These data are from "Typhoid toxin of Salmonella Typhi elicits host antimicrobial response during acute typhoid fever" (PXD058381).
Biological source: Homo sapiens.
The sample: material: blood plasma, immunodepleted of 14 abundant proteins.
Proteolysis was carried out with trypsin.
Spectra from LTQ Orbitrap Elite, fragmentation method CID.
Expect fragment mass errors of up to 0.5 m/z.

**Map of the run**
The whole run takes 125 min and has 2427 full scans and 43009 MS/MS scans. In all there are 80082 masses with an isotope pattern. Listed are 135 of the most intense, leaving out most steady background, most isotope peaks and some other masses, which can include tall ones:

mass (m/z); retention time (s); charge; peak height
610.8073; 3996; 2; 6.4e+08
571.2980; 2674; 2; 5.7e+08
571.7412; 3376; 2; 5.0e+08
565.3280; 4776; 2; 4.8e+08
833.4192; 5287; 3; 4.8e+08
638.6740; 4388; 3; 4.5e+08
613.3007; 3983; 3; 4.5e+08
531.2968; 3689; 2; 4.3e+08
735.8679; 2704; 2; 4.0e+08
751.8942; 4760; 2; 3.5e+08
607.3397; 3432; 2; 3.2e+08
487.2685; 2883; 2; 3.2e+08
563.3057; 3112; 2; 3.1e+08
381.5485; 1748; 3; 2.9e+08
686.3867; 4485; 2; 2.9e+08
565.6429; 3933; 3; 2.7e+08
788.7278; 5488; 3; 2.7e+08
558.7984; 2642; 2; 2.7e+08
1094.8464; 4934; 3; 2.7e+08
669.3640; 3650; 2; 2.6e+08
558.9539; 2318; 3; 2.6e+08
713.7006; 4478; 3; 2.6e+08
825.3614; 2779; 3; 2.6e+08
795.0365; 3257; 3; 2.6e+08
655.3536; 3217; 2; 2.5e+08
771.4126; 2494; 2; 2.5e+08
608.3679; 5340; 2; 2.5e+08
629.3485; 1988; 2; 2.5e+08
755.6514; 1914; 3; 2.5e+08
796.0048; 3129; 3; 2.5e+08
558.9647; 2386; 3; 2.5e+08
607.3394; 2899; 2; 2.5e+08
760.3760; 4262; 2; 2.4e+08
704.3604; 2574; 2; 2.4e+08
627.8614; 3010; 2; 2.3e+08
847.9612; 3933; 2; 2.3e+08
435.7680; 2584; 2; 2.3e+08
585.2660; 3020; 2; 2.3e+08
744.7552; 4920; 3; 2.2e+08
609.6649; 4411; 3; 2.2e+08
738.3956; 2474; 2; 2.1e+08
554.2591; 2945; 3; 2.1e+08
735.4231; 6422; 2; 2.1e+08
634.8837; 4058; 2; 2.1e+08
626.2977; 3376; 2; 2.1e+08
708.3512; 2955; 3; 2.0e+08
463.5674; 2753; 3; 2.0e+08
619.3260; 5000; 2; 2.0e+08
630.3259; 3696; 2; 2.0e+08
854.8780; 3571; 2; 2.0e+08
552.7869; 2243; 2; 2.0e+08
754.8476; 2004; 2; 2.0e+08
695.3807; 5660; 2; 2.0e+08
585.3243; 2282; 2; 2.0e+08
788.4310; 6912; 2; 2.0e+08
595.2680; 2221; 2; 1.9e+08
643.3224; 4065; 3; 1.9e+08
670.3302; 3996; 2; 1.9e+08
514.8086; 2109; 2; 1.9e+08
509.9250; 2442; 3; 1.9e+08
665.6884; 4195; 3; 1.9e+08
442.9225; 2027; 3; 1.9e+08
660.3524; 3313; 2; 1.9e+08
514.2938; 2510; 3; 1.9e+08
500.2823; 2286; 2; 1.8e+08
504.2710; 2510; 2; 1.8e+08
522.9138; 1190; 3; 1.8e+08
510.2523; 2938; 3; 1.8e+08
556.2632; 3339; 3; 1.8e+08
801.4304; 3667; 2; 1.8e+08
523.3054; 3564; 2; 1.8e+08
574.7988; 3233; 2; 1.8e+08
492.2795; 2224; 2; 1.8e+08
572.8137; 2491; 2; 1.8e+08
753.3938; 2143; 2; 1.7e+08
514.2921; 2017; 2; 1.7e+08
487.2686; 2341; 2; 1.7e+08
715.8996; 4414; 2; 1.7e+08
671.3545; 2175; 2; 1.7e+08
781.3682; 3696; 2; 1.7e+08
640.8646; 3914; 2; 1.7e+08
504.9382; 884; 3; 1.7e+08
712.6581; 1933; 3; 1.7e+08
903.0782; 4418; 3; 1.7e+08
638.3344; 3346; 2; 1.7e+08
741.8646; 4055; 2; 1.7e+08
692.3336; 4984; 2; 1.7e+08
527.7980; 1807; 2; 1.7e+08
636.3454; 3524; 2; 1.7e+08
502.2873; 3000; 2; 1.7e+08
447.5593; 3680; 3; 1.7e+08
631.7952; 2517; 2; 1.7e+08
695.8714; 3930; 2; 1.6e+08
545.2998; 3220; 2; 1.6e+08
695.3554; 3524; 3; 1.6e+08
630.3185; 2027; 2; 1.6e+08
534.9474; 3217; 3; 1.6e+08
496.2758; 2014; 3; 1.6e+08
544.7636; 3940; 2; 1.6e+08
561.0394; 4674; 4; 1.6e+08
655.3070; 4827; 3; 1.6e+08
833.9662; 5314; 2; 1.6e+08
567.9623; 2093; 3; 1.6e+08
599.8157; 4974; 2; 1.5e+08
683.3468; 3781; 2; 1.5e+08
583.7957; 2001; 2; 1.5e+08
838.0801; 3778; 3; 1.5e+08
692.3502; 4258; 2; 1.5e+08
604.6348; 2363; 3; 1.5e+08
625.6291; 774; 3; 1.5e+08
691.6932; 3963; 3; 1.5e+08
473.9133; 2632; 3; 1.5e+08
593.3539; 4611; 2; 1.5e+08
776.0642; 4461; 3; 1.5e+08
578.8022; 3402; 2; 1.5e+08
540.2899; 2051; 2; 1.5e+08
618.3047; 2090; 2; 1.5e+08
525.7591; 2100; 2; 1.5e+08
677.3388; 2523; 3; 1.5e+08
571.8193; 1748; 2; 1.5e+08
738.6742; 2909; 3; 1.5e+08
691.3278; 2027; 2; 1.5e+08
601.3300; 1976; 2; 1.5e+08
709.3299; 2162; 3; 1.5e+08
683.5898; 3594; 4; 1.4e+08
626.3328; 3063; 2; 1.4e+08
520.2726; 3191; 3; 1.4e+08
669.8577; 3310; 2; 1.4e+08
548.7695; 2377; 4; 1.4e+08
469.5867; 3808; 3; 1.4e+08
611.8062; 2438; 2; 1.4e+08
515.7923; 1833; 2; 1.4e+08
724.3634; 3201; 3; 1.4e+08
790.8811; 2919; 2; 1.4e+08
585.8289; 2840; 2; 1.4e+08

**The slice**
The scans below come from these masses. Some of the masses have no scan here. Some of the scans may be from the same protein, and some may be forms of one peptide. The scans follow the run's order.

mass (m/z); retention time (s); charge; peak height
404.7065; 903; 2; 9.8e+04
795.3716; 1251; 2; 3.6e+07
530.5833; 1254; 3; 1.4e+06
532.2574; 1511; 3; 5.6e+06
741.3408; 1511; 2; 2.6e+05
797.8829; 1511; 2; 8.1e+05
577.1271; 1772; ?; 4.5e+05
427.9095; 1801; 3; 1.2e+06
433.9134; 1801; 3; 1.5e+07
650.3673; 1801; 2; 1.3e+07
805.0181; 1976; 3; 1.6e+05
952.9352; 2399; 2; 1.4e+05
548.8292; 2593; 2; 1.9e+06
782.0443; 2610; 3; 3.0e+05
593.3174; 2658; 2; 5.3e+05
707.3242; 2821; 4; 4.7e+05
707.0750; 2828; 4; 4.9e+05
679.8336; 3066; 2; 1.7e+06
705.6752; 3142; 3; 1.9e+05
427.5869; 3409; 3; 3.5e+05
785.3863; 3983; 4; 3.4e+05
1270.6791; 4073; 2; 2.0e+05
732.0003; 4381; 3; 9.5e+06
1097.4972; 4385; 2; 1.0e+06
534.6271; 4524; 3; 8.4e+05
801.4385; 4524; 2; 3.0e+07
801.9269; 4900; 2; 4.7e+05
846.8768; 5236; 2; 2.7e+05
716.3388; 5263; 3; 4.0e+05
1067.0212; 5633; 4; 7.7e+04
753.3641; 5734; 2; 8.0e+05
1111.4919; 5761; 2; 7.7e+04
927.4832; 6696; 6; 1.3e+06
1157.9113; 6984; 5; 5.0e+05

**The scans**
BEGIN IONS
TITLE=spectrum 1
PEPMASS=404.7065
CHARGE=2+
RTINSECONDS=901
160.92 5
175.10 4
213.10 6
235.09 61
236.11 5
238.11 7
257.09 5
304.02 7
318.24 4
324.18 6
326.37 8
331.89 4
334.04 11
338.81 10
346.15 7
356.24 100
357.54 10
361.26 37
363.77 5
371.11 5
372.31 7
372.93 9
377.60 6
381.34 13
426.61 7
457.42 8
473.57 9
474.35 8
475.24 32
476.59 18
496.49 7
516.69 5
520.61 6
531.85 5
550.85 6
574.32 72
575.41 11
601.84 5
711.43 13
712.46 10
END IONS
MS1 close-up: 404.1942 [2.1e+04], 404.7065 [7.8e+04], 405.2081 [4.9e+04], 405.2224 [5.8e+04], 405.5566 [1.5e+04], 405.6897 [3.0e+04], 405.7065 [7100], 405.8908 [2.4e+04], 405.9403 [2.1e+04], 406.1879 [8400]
Likeliest peptide: PHVENGR
Probability: 99%
Matched peaks: y1 (175.10); b2 (235.09); y4²⁺ (238.11); b3 (334.04); y3 (346.15); y6²⁺ (356.24); y4 (475.24); y5 (574.32); y5 13C (575.41); y6 (711.43)

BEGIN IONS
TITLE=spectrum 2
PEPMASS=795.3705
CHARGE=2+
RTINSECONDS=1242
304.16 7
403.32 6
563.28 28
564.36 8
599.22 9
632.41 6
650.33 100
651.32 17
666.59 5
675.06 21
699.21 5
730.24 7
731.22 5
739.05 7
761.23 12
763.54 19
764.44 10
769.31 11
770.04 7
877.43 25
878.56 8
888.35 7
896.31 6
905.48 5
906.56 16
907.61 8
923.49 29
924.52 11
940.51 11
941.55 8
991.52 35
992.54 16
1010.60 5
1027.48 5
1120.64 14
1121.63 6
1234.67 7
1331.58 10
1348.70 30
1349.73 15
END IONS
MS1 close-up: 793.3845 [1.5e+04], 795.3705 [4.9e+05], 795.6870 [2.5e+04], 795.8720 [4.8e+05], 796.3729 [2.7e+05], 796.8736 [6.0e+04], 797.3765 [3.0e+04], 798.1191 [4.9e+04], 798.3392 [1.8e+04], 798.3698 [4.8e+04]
Likeliest peptide: LQNNENNISC(+57.02)VER
Probability: 99%
Matched peaks: y2 (304.16); y3 (403.32); y4 (563.28); y4 13C (564.36); b5 (599.22); y5-H2O (632.41); y5 (650.33); y5 13C (651.32); y11²⁺ (675.06); y12²⁺ (739.05); y6 (763.54); y6 13C (764.44); y7 (877.43); y7 13C (878.56); b8-NH3 (923.49); b8-NH3 13C (924.52); b8 (940.51); b8 13C (941.55); y8 (991.52); y8 13C (992.54); b9-NH3 (1010.60); b9 (1027.48); y9 (1120.64); y9 13C (1121.63); y10 (1234.67); y11-NH3 (1331.58); y11 (1348.70); y11 13C (1349.73)

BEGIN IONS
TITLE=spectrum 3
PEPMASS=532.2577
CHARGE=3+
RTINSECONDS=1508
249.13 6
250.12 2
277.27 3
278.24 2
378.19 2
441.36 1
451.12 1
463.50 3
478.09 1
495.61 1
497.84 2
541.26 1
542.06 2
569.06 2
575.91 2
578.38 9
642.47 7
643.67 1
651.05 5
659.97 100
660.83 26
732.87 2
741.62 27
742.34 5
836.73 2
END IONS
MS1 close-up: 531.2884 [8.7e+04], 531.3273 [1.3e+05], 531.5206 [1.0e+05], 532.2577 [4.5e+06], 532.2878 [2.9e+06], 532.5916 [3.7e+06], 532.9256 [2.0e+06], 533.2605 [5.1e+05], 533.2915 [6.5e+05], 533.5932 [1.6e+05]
Likeliest peptide: IYYNGDKVTYAC(+57.02)K
Probability: 99%
Matched peaks: a2 (249.13); b2 (277.27); y10²⁺ (578.38); y5 (642.47); y11-H2O²⁺ (651.05); y11²⁺ (659.97); y12²⁺ or y6 (741.62)

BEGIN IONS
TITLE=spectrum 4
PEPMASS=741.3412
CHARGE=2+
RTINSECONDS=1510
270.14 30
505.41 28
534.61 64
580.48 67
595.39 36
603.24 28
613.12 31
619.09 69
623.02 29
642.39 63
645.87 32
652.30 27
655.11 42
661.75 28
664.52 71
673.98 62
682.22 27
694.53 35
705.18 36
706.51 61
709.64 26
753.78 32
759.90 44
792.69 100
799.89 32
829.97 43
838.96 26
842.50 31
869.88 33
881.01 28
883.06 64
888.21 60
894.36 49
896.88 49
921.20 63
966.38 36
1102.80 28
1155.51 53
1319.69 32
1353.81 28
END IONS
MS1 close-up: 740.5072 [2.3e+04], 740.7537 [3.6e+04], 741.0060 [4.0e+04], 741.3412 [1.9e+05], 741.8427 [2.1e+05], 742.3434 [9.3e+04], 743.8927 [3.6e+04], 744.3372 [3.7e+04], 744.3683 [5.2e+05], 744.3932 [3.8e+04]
Likeliest peptide: YYNGDKVTYAC(+57.02)K
Probability: 30%
Matched peaks: b5-H2O (595.39); b5 (613.12); y5 (642.39); y10 (1155.51)

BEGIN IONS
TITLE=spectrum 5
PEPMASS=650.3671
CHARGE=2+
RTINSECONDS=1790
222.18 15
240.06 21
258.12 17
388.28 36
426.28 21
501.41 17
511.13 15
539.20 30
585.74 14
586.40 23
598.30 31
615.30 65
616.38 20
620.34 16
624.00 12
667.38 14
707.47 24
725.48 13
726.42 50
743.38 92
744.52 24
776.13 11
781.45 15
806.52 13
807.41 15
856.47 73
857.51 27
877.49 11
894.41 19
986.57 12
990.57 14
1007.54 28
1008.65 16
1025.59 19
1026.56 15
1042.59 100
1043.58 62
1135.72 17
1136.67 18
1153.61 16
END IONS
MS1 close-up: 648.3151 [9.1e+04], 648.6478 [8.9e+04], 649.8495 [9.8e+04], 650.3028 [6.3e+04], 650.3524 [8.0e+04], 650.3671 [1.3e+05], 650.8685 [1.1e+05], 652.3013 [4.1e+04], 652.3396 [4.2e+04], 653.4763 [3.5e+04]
Likeliest peptide: EKGEIQNILQK
Probability: 99%
Matched peaks: b2-H2O (240.06); b2 (258.12); y3 (388.28); b4-H2O (426.28); y4 (501.41); b5-H2O (539.20); y10²⁺ (585.74); y5-NH3 (598.30); y5 (615.30); y5 13C (616.38); b6-H2O (667.38); y6-NH3 (726.42); y6 (743.38); y6 13C (744.52); b7-H2O (781.45); y7 (856.47); y7 13C (857.51); b8-H2O (894.41); b9-H2O (1007.54); b9-H2O 13C (1008.65); b9 (1025.59); b9 13C (1026.56); y9 (1042.59); y9 13C (1043.58); b10-NH3 (1136.67); b10 (1153.61)

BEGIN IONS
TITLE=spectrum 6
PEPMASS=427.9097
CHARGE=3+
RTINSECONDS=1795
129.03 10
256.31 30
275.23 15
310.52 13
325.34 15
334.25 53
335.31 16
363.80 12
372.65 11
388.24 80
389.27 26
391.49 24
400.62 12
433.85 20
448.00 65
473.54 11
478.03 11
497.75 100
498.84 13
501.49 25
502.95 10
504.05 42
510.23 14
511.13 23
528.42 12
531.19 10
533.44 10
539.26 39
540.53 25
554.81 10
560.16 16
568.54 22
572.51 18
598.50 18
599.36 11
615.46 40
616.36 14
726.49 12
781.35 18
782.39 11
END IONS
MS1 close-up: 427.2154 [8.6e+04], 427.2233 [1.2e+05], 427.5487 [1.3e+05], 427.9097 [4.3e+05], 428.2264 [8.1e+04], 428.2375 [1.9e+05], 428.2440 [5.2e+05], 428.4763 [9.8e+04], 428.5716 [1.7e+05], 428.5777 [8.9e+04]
Likeliest peptide: EKGE(-18.01)IQNILQK
Probability: 45%
Competing matches: E(-18.01)KGEIQNILQK, 40%
These differ only in where the modification sits.
Matched peaks (first sequence): y2 (275.23); b6-H2O²⁺ (325.34); b6²⁺ (334.25); y3 (388.24); y3 13C (389.27); b7²⁺ (391.49); b8²⁺ (448.00); y4 (501.49); b9²⁺ or y9-H2O²⁺ (504.05); b5 (539.26); y5 (615.46); y5 13C (616.36); b7 (781.35); b7 13C (782.39)

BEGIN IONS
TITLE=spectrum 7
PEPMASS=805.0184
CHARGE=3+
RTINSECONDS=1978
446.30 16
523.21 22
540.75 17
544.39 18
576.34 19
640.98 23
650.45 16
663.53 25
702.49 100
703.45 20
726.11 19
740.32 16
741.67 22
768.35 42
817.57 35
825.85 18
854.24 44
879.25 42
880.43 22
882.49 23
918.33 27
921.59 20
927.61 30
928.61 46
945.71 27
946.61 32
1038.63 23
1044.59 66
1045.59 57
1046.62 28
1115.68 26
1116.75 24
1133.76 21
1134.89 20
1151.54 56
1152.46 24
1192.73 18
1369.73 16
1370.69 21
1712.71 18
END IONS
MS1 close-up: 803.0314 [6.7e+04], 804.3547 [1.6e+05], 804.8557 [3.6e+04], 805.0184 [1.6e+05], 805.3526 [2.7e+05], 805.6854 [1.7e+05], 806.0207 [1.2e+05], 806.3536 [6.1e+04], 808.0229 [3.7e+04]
Likeliest peptide: (+27.99)-GMDSC(+57.02)KGDSGGAFAVQDPNDKTK
Probability: 80%
Matched peaks: y9²⁺ (523.21); b11²⁺ (540.75); b12²⁺ (576.34); b13-H2O²⁺ (640.98); y6 (702.49); y6 13C (703.45); b15-H2O²⁺ (726.11); y15²⁺ (768.35); y7 (817.57); y16²⁺ (825.85); y17²⁺ (854.24); b8 (879.25); b8 13C (880.43); y18²⁺ (918.33); y8 (945.71); y9 (1044.59); y10 (1115.68); b12 (1151.54); b12 13C (1152.46); b14 (1369.73)

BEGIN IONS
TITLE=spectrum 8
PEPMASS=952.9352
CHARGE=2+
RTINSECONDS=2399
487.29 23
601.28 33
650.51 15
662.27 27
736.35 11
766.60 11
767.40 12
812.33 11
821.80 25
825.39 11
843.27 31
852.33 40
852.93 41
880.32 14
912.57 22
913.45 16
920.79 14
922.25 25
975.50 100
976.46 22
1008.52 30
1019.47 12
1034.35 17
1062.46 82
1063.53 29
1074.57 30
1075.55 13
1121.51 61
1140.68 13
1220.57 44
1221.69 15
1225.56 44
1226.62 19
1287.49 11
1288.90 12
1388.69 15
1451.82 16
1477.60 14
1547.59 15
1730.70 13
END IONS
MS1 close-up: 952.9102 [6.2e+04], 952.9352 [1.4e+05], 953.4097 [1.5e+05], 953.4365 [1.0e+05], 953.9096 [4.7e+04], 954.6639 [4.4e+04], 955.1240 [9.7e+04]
Likeliest peptide: SNPEGTVVLAC(+57.02)DQAQC(+57.02)R
Probability: 90%
Matched peaks: y5 (662.27); b8-NH3 (767.40); y15²⁺ (852.33); b9-NH3 (880.32); y8 (1008.52); y9 (1121.51); y10 (1220.57); y10 13C (1221.69); b12-H2O (1225.56); y13 (1477.60); b16 (1730.70)

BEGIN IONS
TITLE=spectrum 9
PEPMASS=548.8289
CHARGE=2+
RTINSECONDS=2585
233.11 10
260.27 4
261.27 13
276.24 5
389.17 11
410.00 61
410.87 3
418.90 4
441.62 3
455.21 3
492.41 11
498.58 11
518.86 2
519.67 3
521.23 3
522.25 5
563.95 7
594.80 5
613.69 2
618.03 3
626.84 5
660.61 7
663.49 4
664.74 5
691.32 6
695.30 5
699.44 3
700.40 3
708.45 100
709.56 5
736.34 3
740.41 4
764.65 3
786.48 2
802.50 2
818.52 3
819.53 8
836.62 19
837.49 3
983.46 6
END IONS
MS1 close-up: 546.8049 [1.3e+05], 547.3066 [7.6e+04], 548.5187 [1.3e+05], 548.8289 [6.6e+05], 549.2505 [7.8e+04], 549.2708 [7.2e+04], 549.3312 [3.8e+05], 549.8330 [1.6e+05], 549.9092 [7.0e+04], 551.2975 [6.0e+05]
Likeliest peptide: LFQPLTHLK
Probability: 99%
Matched peaks: a2 (233.11); y2 (260.27); b2 (261.27); b3 (389.17); y7-H2O²⁺ (410.00); y7²⁺ (418.90); y8²⁺ (492.41); y4 (498.58); b6 (700.40); y6 (708.45); y6 13C (709.56); y7-H2O (818.52); b7-H2O or y7-NH3 (819.53); y7 (836.62)

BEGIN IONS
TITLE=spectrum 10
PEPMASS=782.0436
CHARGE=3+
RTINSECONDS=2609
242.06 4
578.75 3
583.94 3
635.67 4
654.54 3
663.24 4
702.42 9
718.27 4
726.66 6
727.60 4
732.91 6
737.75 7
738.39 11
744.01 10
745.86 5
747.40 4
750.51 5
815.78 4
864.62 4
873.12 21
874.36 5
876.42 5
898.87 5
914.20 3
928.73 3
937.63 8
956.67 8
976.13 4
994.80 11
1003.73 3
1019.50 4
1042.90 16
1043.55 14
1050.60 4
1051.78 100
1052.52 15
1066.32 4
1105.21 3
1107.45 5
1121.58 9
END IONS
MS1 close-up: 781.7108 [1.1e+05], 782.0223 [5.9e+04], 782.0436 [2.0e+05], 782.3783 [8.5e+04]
Likeliest peptide: LQNNENNISC(+57.02)VERGWSTPPK isolated at M+1
Probability: 85%
Matched peaks: b2 (242.06); y10²⁺ (578.75); y12²⁺ (702.42); y19-H2O³⁺ or y19-NH3³⁺ (738.39); y19³⁺ (744.01); y15²⁺ (873.12); y16²⁺ (937.63); y17²⁺ (994.80); y18-H2O²⁺ or y18-NH3²⁺ (1042.90); b18²⁺ (1050.60); y18²⁺ (1051.78)

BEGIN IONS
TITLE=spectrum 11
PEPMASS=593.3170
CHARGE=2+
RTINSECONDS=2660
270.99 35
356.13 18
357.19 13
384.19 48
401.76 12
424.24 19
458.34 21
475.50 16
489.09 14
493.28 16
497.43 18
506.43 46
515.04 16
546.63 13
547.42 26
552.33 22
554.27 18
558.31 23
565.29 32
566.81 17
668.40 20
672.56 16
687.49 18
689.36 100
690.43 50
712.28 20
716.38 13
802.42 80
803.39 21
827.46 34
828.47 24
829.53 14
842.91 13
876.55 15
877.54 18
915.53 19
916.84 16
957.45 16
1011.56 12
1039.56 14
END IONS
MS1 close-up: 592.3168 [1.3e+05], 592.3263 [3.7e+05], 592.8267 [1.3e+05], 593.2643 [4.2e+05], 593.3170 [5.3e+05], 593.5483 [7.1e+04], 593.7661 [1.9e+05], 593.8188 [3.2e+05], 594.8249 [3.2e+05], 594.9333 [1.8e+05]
Likeliest peptide: (+27.99)-EIIIHQNYK
Probability: 85%
Matched peaks: b2 (270.99); b3 (384.19); y6²⁺ (401.76); y3 (424.24); y7²⁺ (458.34); b4 (497.43); y8²⁺ (515.04); y4 (552.33); y5 (689.36); y5 13C (690.43); y6 (802.42); y6 13C (803.39); b7 (876.55); y7 (915.53); y8-NH3 or a8 (1011.56); b8 (1039.56)

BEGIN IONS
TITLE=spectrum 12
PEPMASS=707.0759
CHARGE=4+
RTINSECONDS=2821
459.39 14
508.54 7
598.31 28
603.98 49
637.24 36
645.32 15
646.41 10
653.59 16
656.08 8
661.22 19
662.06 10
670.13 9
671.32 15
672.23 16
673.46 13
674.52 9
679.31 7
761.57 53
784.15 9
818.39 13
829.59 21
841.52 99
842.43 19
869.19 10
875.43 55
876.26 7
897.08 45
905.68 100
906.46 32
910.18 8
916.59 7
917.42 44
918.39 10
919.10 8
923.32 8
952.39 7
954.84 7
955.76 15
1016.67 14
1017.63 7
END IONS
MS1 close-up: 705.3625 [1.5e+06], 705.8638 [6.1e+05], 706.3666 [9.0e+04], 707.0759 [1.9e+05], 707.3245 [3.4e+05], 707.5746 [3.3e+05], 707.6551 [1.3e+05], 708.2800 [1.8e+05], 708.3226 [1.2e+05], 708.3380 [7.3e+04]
Likeliest peptide: TTGGKDEEVVQC(+57.02)LSDGWSSQPTC(+57.02)RK
Probability: 90%
Matched peaks: b9²⁺ (459.39); y10²⁺ or y15³⁺ (603.98); y16³⁺ (637.24); y17³⁺ (670.13); b7-H2O (671.32); b7-NH3 (672.23); y13²⁺ (761.57); b8 (818.39); y14²⁺ (841.52); y23³⁺ (875.43); y15²⁺ (905.68); b9 (917.42); b9 13C (918.39); y16²⁺ (954.84); b10 (1016.67); b10 13C (1017.63)

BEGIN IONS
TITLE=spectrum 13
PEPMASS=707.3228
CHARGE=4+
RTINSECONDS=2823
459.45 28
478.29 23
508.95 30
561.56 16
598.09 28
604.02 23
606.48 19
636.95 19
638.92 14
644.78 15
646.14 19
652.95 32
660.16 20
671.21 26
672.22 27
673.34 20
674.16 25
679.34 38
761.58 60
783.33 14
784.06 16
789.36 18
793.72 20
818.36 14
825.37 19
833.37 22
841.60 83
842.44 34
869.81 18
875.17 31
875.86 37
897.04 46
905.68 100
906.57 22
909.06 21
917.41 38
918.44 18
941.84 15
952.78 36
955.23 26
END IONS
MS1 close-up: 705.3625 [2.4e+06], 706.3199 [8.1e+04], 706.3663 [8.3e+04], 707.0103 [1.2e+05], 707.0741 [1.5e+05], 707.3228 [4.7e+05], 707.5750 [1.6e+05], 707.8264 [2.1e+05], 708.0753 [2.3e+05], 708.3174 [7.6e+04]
Likeliest peptide: TTGGKDEEVVQ(+0.98)C(+57.02)LSDGWSSQPTC(+57.02)RK
Probability: 45%
Competing matches: TTGGKDEEVVQC(+57.02)LSDGWSSQ(+0.98)PTC(+57.02)RK, 25%; TTGGKDEEVVQC(+57.02)LSDGWSSQPTC(+57.02)RK isolated at M+1, 10%
Matched peaks (first sequence): b9²⁺ (459.45); b10²⁺ (508.95); y14³⁺ (561.56); y10²⁺ (604.02); b7-H2O (671.21); b7-NH3 (672.22); y13²⁺ (761.58); y6 (789.36); b8 (818.36); y14²⁺ (841.60); y15²⁺ (905.68); b9 (917.41); b9 13C (918.44)

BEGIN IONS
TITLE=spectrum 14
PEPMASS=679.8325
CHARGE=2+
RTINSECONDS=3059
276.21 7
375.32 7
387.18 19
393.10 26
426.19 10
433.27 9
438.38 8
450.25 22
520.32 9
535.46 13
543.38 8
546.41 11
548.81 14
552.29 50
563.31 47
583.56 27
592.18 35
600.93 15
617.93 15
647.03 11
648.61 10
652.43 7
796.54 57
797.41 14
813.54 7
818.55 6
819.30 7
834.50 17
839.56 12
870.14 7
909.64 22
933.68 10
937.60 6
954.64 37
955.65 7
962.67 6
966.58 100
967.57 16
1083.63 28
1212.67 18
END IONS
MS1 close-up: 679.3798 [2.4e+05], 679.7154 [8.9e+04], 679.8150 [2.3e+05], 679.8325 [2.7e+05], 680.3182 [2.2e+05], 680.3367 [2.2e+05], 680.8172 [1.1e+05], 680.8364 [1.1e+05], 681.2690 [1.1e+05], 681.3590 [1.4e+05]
Likeliest peptide: (+27.99)-INHGILYDEEK
Probability: 90%
Matched peaks: y2 (276.21); b3-H2O (375.32); y3-H2O (387.18); b3 (393.10); b4-NH3 (433.27); b4 (450.25); y4 (520.32); a5 (535.46); y9-H2O²⁺ (543.38); b5-NH3 (546.41); y9²⁺ (552.29); b5 (563.31); y6 (796.54); y6 13C (797.41); b7 (839.56); y7 (909.64); b8-NH3 (937.60); b8 (954.64); b8 13C (955.65); y8 (966.58); y8 13C (967.57); b9 (1083.63); b10 (1212.67)

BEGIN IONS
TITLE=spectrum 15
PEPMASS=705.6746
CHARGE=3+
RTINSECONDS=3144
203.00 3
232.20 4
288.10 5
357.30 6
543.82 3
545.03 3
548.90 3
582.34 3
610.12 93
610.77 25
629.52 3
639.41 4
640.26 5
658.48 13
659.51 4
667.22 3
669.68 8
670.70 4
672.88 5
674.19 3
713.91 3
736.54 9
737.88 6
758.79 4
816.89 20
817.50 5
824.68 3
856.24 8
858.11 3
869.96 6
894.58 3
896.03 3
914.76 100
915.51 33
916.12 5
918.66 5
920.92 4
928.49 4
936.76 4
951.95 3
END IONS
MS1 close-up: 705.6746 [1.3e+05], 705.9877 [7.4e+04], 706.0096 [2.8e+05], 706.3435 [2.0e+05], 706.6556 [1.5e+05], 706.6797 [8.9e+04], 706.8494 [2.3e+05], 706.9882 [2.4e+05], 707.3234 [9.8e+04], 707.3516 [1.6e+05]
Likeliest peptide: (+27.99)-C(+57.02)VPVC(+57.02)GVPREPFEEKQR
Probability: 35%
Matched peaks: b2 (288.10); a3 (357.30); y9²⁺ or y15³⁺ (610.12); b11²⁺ (640.26); y10²⁺ (658.48); b12²⁺ (713.91); y12²⁺ (736.54); y13²⁺ (816.89); y15²⁺ (914.76); y7-H2O (915.51)

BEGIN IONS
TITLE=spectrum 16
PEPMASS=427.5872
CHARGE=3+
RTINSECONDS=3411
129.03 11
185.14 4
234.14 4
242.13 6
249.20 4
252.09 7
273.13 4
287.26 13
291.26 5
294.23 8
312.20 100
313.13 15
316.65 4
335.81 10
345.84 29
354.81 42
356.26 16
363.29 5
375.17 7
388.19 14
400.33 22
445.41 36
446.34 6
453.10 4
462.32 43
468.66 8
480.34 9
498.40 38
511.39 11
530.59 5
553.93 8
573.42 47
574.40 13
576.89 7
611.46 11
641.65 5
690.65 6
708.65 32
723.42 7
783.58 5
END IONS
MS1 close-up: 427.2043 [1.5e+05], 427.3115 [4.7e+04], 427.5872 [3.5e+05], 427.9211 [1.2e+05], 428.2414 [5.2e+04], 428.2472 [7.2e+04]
Compared with scan 9, the neutral mass is about 184.10 Da heavier. Recurring here: that scan's y4 and y6. Moved by the same mass: that scan's b2 to 445.41 (b3 here), b3 to 573.42 (b4 here).
Likeliest peptide: (+27.99)-RLFQPLTHLK
Probability: 80%
Matched peaks: b1 (185.14); b4²⁺ (287.26); b5²⁺ (335.81); y6-H2O²⁺ (345.84); y6²⁺ (354.81); b3 (445.41); b3 13C (446.34); y4-H2O (480.34); y4 (498.40); b8²⁺ (511.39); b4 (573.42); b4 13C (574.40); y5 (611.46); y6 (708.65); b6 (783.58)

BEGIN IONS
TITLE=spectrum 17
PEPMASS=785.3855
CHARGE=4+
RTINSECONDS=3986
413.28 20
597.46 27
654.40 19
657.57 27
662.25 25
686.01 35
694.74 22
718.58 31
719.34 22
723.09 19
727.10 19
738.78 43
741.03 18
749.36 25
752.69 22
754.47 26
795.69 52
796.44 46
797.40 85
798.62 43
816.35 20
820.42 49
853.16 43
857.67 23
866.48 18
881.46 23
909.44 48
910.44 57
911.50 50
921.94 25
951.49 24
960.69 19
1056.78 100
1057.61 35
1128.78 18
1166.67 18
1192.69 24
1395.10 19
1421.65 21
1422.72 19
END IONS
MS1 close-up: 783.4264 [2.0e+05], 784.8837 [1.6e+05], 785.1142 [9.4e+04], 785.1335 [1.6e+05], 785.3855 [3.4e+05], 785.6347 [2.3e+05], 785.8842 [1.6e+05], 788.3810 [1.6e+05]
Likeliest peptide: none found

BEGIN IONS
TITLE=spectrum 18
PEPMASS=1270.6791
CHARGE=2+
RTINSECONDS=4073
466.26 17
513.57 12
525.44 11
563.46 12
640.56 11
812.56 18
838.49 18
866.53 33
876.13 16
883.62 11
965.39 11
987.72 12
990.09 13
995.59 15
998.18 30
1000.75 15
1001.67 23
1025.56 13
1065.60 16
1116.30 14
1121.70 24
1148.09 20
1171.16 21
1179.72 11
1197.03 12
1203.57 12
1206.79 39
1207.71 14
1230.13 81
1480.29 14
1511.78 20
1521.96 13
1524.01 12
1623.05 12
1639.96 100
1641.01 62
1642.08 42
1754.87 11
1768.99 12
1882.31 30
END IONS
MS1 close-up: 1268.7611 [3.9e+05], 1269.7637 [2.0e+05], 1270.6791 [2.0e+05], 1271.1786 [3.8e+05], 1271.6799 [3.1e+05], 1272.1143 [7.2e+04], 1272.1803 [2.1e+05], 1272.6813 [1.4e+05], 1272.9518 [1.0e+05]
Likeliest peptide: EAVMDINKPGPLFKPENGLLETK
Probability: 90%
Matched peaks: b8-H2O (883.62); y18²⁺ (998.18); y9 (1000.75); b14-NH3 (1524.01); y15-NH3 (1623.05); y15 (1639.96); y15 13C (1641.01); y17 (1882.31)

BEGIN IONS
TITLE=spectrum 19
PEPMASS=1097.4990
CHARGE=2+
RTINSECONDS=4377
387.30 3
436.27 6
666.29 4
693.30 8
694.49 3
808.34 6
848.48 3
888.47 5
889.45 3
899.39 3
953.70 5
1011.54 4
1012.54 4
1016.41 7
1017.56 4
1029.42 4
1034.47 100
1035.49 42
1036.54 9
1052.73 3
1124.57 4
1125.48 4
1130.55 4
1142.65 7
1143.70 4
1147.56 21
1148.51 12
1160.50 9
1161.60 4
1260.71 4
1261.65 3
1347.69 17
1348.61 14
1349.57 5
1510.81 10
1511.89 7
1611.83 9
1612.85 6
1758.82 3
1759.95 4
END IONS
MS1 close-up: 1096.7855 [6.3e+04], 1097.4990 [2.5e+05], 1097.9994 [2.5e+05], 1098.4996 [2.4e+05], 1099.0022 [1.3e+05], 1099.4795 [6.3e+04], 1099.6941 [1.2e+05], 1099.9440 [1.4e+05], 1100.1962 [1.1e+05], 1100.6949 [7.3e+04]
Likeliest peptide: C(+57.02)QFFTYSLLPEDC(+57.02)KEEK
Probability: 99%
Matched peaks: y3-H2O (387.30); b3 (436.27); b5-H2O (666.29); y5 (693.30); y5 13C (694.49); y6 (808.34); y15²⁺ (953.70); y8-H2O (1016.41); b8-H2O (1029.42); y8 (1034.47); y8 13C (1035.49); y9-NH3 (1130.55); b9-H2O (1142.65); b9-H2O 13C (1143.70); y9 (1147.56); y9 13C (1148.51); b9 (1160.50); b9 13C (1161.60); y10 (1260.71); y10 13C (1261.65); y11 (1347.69); y11 13C (1348.61); y12 (1510.81); y12 13C (1511.89); y13 (1611.83); y13 13C (1612.85); y14 (1758.82)

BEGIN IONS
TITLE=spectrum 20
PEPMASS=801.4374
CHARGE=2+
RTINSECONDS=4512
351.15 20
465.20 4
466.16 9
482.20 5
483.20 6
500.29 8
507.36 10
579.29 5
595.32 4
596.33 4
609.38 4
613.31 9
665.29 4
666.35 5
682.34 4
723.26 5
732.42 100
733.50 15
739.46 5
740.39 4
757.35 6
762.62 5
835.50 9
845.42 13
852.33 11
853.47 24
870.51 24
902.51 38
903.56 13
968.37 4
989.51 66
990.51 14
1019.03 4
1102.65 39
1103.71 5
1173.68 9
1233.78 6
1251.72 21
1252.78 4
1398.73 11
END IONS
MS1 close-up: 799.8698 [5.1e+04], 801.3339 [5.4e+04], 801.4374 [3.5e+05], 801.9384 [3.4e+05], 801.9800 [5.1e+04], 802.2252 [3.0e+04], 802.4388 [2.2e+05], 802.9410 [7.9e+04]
Likeliest peptide: LSNNALSGLPQGVFGK
Probability: 99%
Matched peaks: y3 (351.15); b5-H2O (482.20); b5-NH3 (483.20); b5 (500.29); y5 (507.36); b6-H2O (595.32); b6-NH3 (596.33); b6 (613.31); b7-H2O (682.34); y7 (732.42); y7 13C (733.50); b8-H2O (739.46); b8 (757.35); y8 (845.42); b9-H2O (852.33); b9-NH3 (853.47); b9 (870.51); y9 (902.51); y9 13C (903.56); y10 (989.51); y10 13C (990.51); y11 (1102.65); y11 13C (1103.71); y12 (1173.68); b13-H2O (1233.78); b13 (1251.72); b13 13C (1252.78); b14 (1398.73)

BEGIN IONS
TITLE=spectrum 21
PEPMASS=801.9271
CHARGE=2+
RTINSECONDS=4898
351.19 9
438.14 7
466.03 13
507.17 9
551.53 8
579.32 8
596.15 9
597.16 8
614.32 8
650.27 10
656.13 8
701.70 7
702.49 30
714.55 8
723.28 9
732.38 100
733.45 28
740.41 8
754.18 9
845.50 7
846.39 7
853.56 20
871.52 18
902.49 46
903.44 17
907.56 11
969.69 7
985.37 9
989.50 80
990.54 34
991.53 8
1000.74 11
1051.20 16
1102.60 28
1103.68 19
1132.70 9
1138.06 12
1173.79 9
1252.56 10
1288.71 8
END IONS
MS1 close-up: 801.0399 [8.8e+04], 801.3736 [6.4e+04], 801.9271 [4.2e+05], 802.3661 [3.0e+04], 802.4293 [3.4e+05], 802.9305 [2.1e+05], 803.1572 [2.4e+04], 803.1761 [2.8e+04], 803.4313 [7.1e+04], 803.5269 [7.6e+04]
Against scan 20, this peptide measures about 0.98 Da heavier. The peaks in common include scan 20's y3, y5, y7, y8, y9, y10, y11 and y12.
Likeliest peptide: LSNN(+0.98)ALSGLPQGVFGK
Probability: 85%
Competing matches: LSN(+0.98)NALSGLPQGVFGK, 15%
These differ only in where the modification sits.
Matched peaks (first sequence): y3 (351.19); y5 (507.17); b6-H2O (596.15); b6 (614.32); y14²⁺ (701.70); y7 (732.38); y7 13C (733.45); b8-H2O (740.41); y8 (845.50); b9 (871.52); y9 (902.49); y9 13C (903.44); y10 (989.50); y10 13C (990.54); y11 (1102.60); y11 13C (1103.68); y12 (1173.79); b13 (1252.56); y13 (1288.71)

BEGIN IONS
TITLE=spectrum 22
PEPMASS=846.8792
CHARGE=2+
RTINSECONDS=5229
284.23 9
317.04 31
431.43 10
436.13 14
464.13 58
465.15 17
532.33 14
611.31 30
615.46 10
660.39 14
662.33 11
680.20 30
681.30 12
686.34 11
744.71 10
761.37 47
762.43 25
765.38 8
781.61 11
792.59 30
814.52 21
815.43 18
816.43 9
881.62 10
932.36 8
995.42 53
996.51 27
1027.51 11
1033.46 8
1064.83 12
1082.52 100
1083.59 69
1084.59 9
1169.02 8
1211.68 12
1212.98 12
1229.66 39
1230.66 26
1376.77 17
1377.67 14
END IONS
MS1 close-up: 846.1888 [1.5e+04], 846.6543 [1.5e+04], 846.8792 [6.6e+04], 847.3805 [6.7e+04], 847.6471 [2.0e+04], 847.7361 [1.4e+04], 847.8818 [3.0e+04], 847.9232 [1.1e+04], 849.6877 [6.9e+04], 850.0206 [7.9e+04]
Likeliest peptide: (+27.99)-C(+57.02)QFFSYATQTFHK
Probability: 90%
Matched peaks: y2 (284.23); b2 (317.04); a3 (436.13); b3 (464.13); b3 13C (465.15); y4 (532.33); b4 (611.31); y10²⁺ (615.46); y5 (660.39); b5-H2O (680.20); y6 (761.37); y6 13C (762.43); y7-H2O (814.52); b7 (932.36); y8 (995.42); y8 13C (996.51); b8 (1033.46); y9 (1082.52); y9 13C (1083.59); y10-H2O (1211.68); y10 (1229.66); y10 13C (1230.66); y11 (1376.77); y11 13C (1377.67)

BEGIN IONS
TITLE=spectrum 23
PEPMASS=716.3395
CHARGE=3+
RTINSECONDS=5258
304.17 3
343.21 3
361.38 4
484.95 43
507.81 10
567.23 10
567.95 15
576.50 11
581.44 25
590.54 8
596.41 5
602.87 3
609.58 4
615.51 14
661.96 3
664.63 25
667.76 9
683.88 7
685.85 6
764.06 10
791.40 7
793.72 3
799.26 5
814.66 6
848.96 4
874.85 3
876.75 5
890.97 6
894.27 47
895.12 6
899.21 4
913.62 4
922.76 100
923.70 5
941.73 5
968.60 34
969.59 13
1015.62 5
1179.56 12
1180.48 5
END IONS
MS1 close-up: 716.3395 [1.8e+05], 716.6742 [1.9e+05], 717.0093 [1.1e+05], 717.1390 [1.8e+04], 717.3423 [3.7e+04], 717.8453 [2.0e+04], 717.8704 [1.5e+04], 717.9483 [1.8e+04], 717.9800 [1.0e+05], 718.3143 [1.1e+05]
Likeliest peptide: (+27.99)-QFGPYC(+57.02)GHGFPGPLNIETK
Probability: 35%
Matched peaks: b2 (304.17); b3-H2O (343.21); b3 (361.38); y9²⁺ (484.95); b9-H2O²⁺ (507.81); b10-H2O²⁺ (581.44); y17³⁺ (615.51); y18³⁺ (664.63); b12²⁺ (667.76); y13²⁺ (683.88); y7 (814.66); y16²⁺ (894.27); y17-H2O²⁺ (913.62); y17²⁺ (922.76); y9 (968.60); y9 13C (969.59); b10 (1179.56); b10 13C (1180.48)

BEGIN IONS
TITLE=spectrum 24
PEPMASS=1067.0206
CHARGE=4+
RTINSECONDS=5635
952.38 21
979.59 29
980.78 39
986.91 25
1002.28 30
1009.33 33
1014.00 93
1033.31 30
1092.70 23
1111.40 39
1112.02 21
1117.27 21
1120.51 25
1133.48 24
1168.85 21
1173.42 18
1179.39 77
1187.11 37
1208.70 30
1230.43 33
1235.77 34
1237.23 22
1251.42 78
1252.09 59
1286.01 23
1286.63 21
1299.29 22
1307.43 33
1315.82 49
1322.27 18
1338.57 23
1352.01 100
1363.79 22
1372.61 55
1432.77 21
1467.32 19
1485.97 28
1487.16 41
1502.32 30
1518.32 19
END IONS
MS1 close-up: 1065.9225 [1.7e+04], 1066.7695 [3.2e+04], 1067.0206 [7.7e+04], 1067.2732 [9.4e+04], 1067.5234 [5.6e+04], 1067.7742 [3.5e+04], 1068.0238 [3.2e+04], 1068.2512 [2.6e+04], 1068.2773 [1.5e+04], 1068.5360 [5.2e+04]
Likeliest peptide: VLSNVESGFSLKPC(+57.02)ALSEIGC(+57.02)HM(+15.99)NIFQHLAFSDVDVAR isolated at M+1
Probability: 75%
Matched peaks: y9 (979.59); y10 (1092.70); y29³⁺ (1111.40); y19²⁺ (1117.27); b11 (1133.48); b31³⁺ (1168.85); y20²⁺ or y31-H2O³⁺ (1173.42); y31³⁺ (1179.39); y33³⁺ (1251.42); b35³⁺ (1307.43); y23²⁺ (1338.57); y26²⁺ (1502.32); b27²⁺ (1518.32)

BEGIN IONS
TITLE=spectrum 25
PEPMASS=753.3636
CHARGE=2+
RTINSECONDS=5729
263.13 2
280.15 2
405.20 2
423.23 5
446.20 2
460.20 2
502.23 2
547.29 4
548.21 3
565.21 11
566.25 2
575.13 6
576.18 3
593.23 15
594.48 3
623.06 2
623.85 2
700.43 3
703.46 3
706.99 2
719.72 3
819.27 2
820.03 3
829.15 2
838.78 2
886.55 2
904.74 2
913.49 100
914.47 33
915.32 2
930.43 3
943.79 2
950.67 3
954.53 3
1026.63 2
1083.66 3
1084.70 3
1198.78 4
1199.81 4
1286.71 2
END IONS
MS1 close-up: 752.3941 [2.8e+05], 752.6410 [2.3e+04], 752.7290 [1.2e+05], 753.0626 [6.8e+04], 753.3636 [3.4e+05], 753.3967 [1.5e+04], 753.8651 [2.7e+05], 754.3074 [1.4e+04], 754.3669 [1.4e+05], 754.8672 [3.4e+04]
Likeliest peptide: C(+57.02)FDGLPLQDVWR
Probability: 99%
Matched peaks: a2 (280.15); b3-H2O (405.20); b3 (423.23); a5 (565.21); b5 (593.23); y5 (703.46); y7 (913.49); y7 13C (914.47); y8 (1026.63); y9 (1083.66); y10 (1198.78); y10 13C (1199.81)

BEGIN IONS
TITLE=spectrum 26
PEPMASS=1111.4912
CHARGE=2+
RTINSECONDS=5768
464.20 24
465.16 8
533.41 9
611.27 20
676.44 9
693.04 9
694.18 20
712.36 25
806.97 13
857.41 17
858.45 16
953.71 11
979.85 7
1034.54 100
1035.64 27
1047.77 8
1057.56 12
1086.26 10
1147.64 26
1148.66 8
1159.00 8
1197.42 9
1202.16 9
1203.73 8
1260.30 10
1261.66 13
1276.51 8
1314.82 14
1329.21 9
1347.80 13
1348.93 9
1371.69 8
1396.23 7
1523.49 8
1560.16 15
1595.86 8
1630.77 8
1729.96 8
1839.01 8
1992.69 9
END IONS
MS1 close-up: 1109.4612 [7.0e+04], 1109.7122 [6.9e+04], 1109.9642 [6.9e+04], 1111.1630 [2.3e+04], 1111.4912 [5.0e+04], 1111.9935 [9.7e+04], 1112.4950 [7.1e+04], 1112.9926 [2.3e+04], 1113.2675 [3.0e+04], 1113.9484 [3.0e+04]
Against scan 19, the neutral mass is about 27.98 Da heavier. Recurring here: that scan's y8, y9, y11 and y15²⁺. Moved by the same mass: scan 19's b3 to 464.20.
Likeliest peptide: (+27.99)-C(+57.02)QFFTYSLLPEDC(+57.02)KEEK
Probability: 90%
Matched peaks: b3 (464.20); b3 13C (465.16); y4 (533.41); b4 (611.27); y5-NH3 (676.44); b5 (712.36); b6-H2O (857.41); y15²⁺ (953.71); y8 (1034.54); y8 13C (1035.64); b8-H2O (1057.56); y9 (1147.64); y9 13C (1148.66); y11 (1347.80); y11 13C (1348.93)

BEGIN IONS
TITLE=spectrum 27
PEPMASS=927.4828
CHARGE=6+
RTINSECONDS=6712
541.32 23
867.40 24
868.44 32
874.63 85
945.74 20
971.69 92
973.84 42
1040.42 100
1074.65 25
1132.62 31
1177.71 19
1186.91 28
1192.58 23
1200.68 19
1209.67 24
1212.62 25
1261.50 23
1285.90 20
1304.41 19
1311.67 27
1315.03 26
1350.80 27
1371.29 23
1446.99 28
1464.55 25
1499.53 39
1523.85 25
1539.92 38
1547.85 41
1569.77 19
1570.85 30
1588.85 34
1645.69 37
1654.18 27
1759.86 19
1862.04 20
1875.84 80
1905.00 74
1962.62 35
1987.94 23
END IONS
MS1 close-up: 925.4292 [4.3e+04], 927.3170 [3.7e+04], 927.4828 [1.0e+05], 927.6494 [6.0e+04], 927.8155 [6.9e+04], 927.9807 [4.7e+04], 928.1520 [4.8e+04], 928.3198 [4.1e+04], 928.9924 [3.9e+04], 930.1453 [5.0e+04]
Likeliest peptide: not identified

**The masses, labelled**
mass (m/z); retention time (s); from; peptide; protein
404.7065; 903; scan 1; PHVENGR; F13B
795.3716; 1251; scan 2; LQNNENNISC(+57.02)VER; CFHR1 (or a close relative)
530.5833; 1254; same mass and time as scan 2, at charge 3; LQNNENNISC(+57.02)VER; CFHR1 (or a close relative)
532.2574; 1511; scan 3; IYYNGDKVTYAC(+57.02)K; F13B
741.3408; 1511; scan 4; YYNGDKVTYAC(+57.02)K (only a guess); F13B, if the peptide is right
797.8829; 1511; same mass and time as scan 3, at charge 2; IYYNGDKVTYAC(+57.02)K; F13B
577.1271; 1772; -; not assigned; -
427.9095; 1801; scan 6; EKGE(-18.01)IQNILQK (site uncertain); KLKB1
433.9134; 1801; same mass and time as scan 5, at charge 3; EKGEIQNILQK; KLKB1
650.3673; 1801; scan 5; EKGEIQNILQK; KLKB1
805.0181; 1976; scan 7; (+27.99)-GMDSC(+57.02)KGDSGGAFAVQDPNDKTK (uncertain); C1S, if the peptide is right
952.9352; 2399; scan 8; SNPEGTVVLAC(+57.02)DQAQC(+57.02)R; CPN2
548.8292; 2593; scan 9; LFQPLTHLK; CPN2
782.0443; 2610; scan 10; LQNNENNISC(+57.02)VERGWSTPPK isolated at M+1; CFHR1 (or a close relative)
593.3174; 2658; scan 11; (+27.99)-EIIIHQNYK; KLKB1
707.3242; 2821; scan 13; TTGGKDEEVVQ(+0.98)C(+57.02)LSDGWSSQPTC(+57.02)RK (only a guess); F13B, if the peptide is right
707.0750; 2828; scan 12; TTGGKDEEVVQC(+57.02)LSDGWSSQPTC(+57.02)RK; F13B
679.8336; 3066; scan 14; (+27.99)-INHGILYDEEK; CFHR1 (or a close relative)
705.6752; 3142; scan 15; (+27.99)-C(+57.02)VPVC(+57.02)GVPREPFEEKQR (only a guess); C1S, if the peptide is right
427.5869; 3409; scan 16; (+27.99)-RLFQPLTHLK (uncertain); CPN2, if the peptide is right
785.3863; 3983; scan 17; not assigned; -
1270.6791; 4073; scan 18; EAVMDINKPGPLFKPENGLLETK; PROS1
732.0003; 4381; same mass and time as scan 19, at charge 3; C(+57.02)QFFTYSLLPEDC(+57.02)KEEK; KLKB1
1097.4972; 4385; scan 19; C(+57.02)QFFTYSLLPEDC(+57.02)KEEK; KLKB1
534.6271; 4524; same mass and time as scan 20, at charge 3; LSNNALSGLPQGVFGK; CPN2
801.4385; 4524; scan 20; LSNNALSGLPQGVFGK; CPN2
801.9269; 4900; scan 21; LSNN(+0.98)ALSGLPQGVFGK (site uncertain); CPN2
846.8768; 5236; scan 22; (+27.99)-C(+57.02)QFFSYATQTFHK; KLKB1
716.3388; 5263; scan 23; (+27.99)-QFGPYC(+57.02)GHGFPGPLNIETK (only a guess); C1S, if the peptide is right
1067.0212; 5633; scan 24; VLSNVESGFSLKPC(+57.02)ALSEIGC(+57.02)HM(+15.99)NIFQHLAFSDVDVAR isolated at M+1 (uncertain); KLKB1, if the peptide is right
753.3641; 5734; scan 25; C(+57.02)FDGLPLQDVWR; KLKB1
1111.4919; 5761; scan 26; (+27.99)-C(+57.02)QFFTYSLLPEDC(+57.02)KEEK; KLKB1
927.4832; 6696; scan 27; not assigned; -
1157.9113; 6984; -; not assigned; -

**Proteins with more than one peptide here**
- Scans 1, 3 and 12: 3 peptides of Coagulation factor XIII B chain (F13B, P05160). These scans cover residues 28-34, 124-148 and 353-365 of its 661 residues. Scans 4 and 13 may belong here too.
- Scans 2, 10 and 14: 3 peptides of Complement factor H-related protein 1 (CFHR1, Q03591). These scans cover residues 28-38 and 120-139 of its 330 residues. Each could also come from a close relative.
- Scans 5, 6, 11, 19, 22, 25 and 26: 5 peptides of Plasma kallikrein (KLKB1, P03952). These scans cover residues 147-159, 328-344, 435-446, 468-476 and 527-537 of its 638 residues. Scan 24 may belong here too.
- Scans 8, 9, 20 and 21: 3 peptides of Carboxypeptidase N subunit 2 (CPN2, P22792). These scans cover residues 164-172, 200-215 and 484-500 of its 545 residues. Scan 16 may belong here too.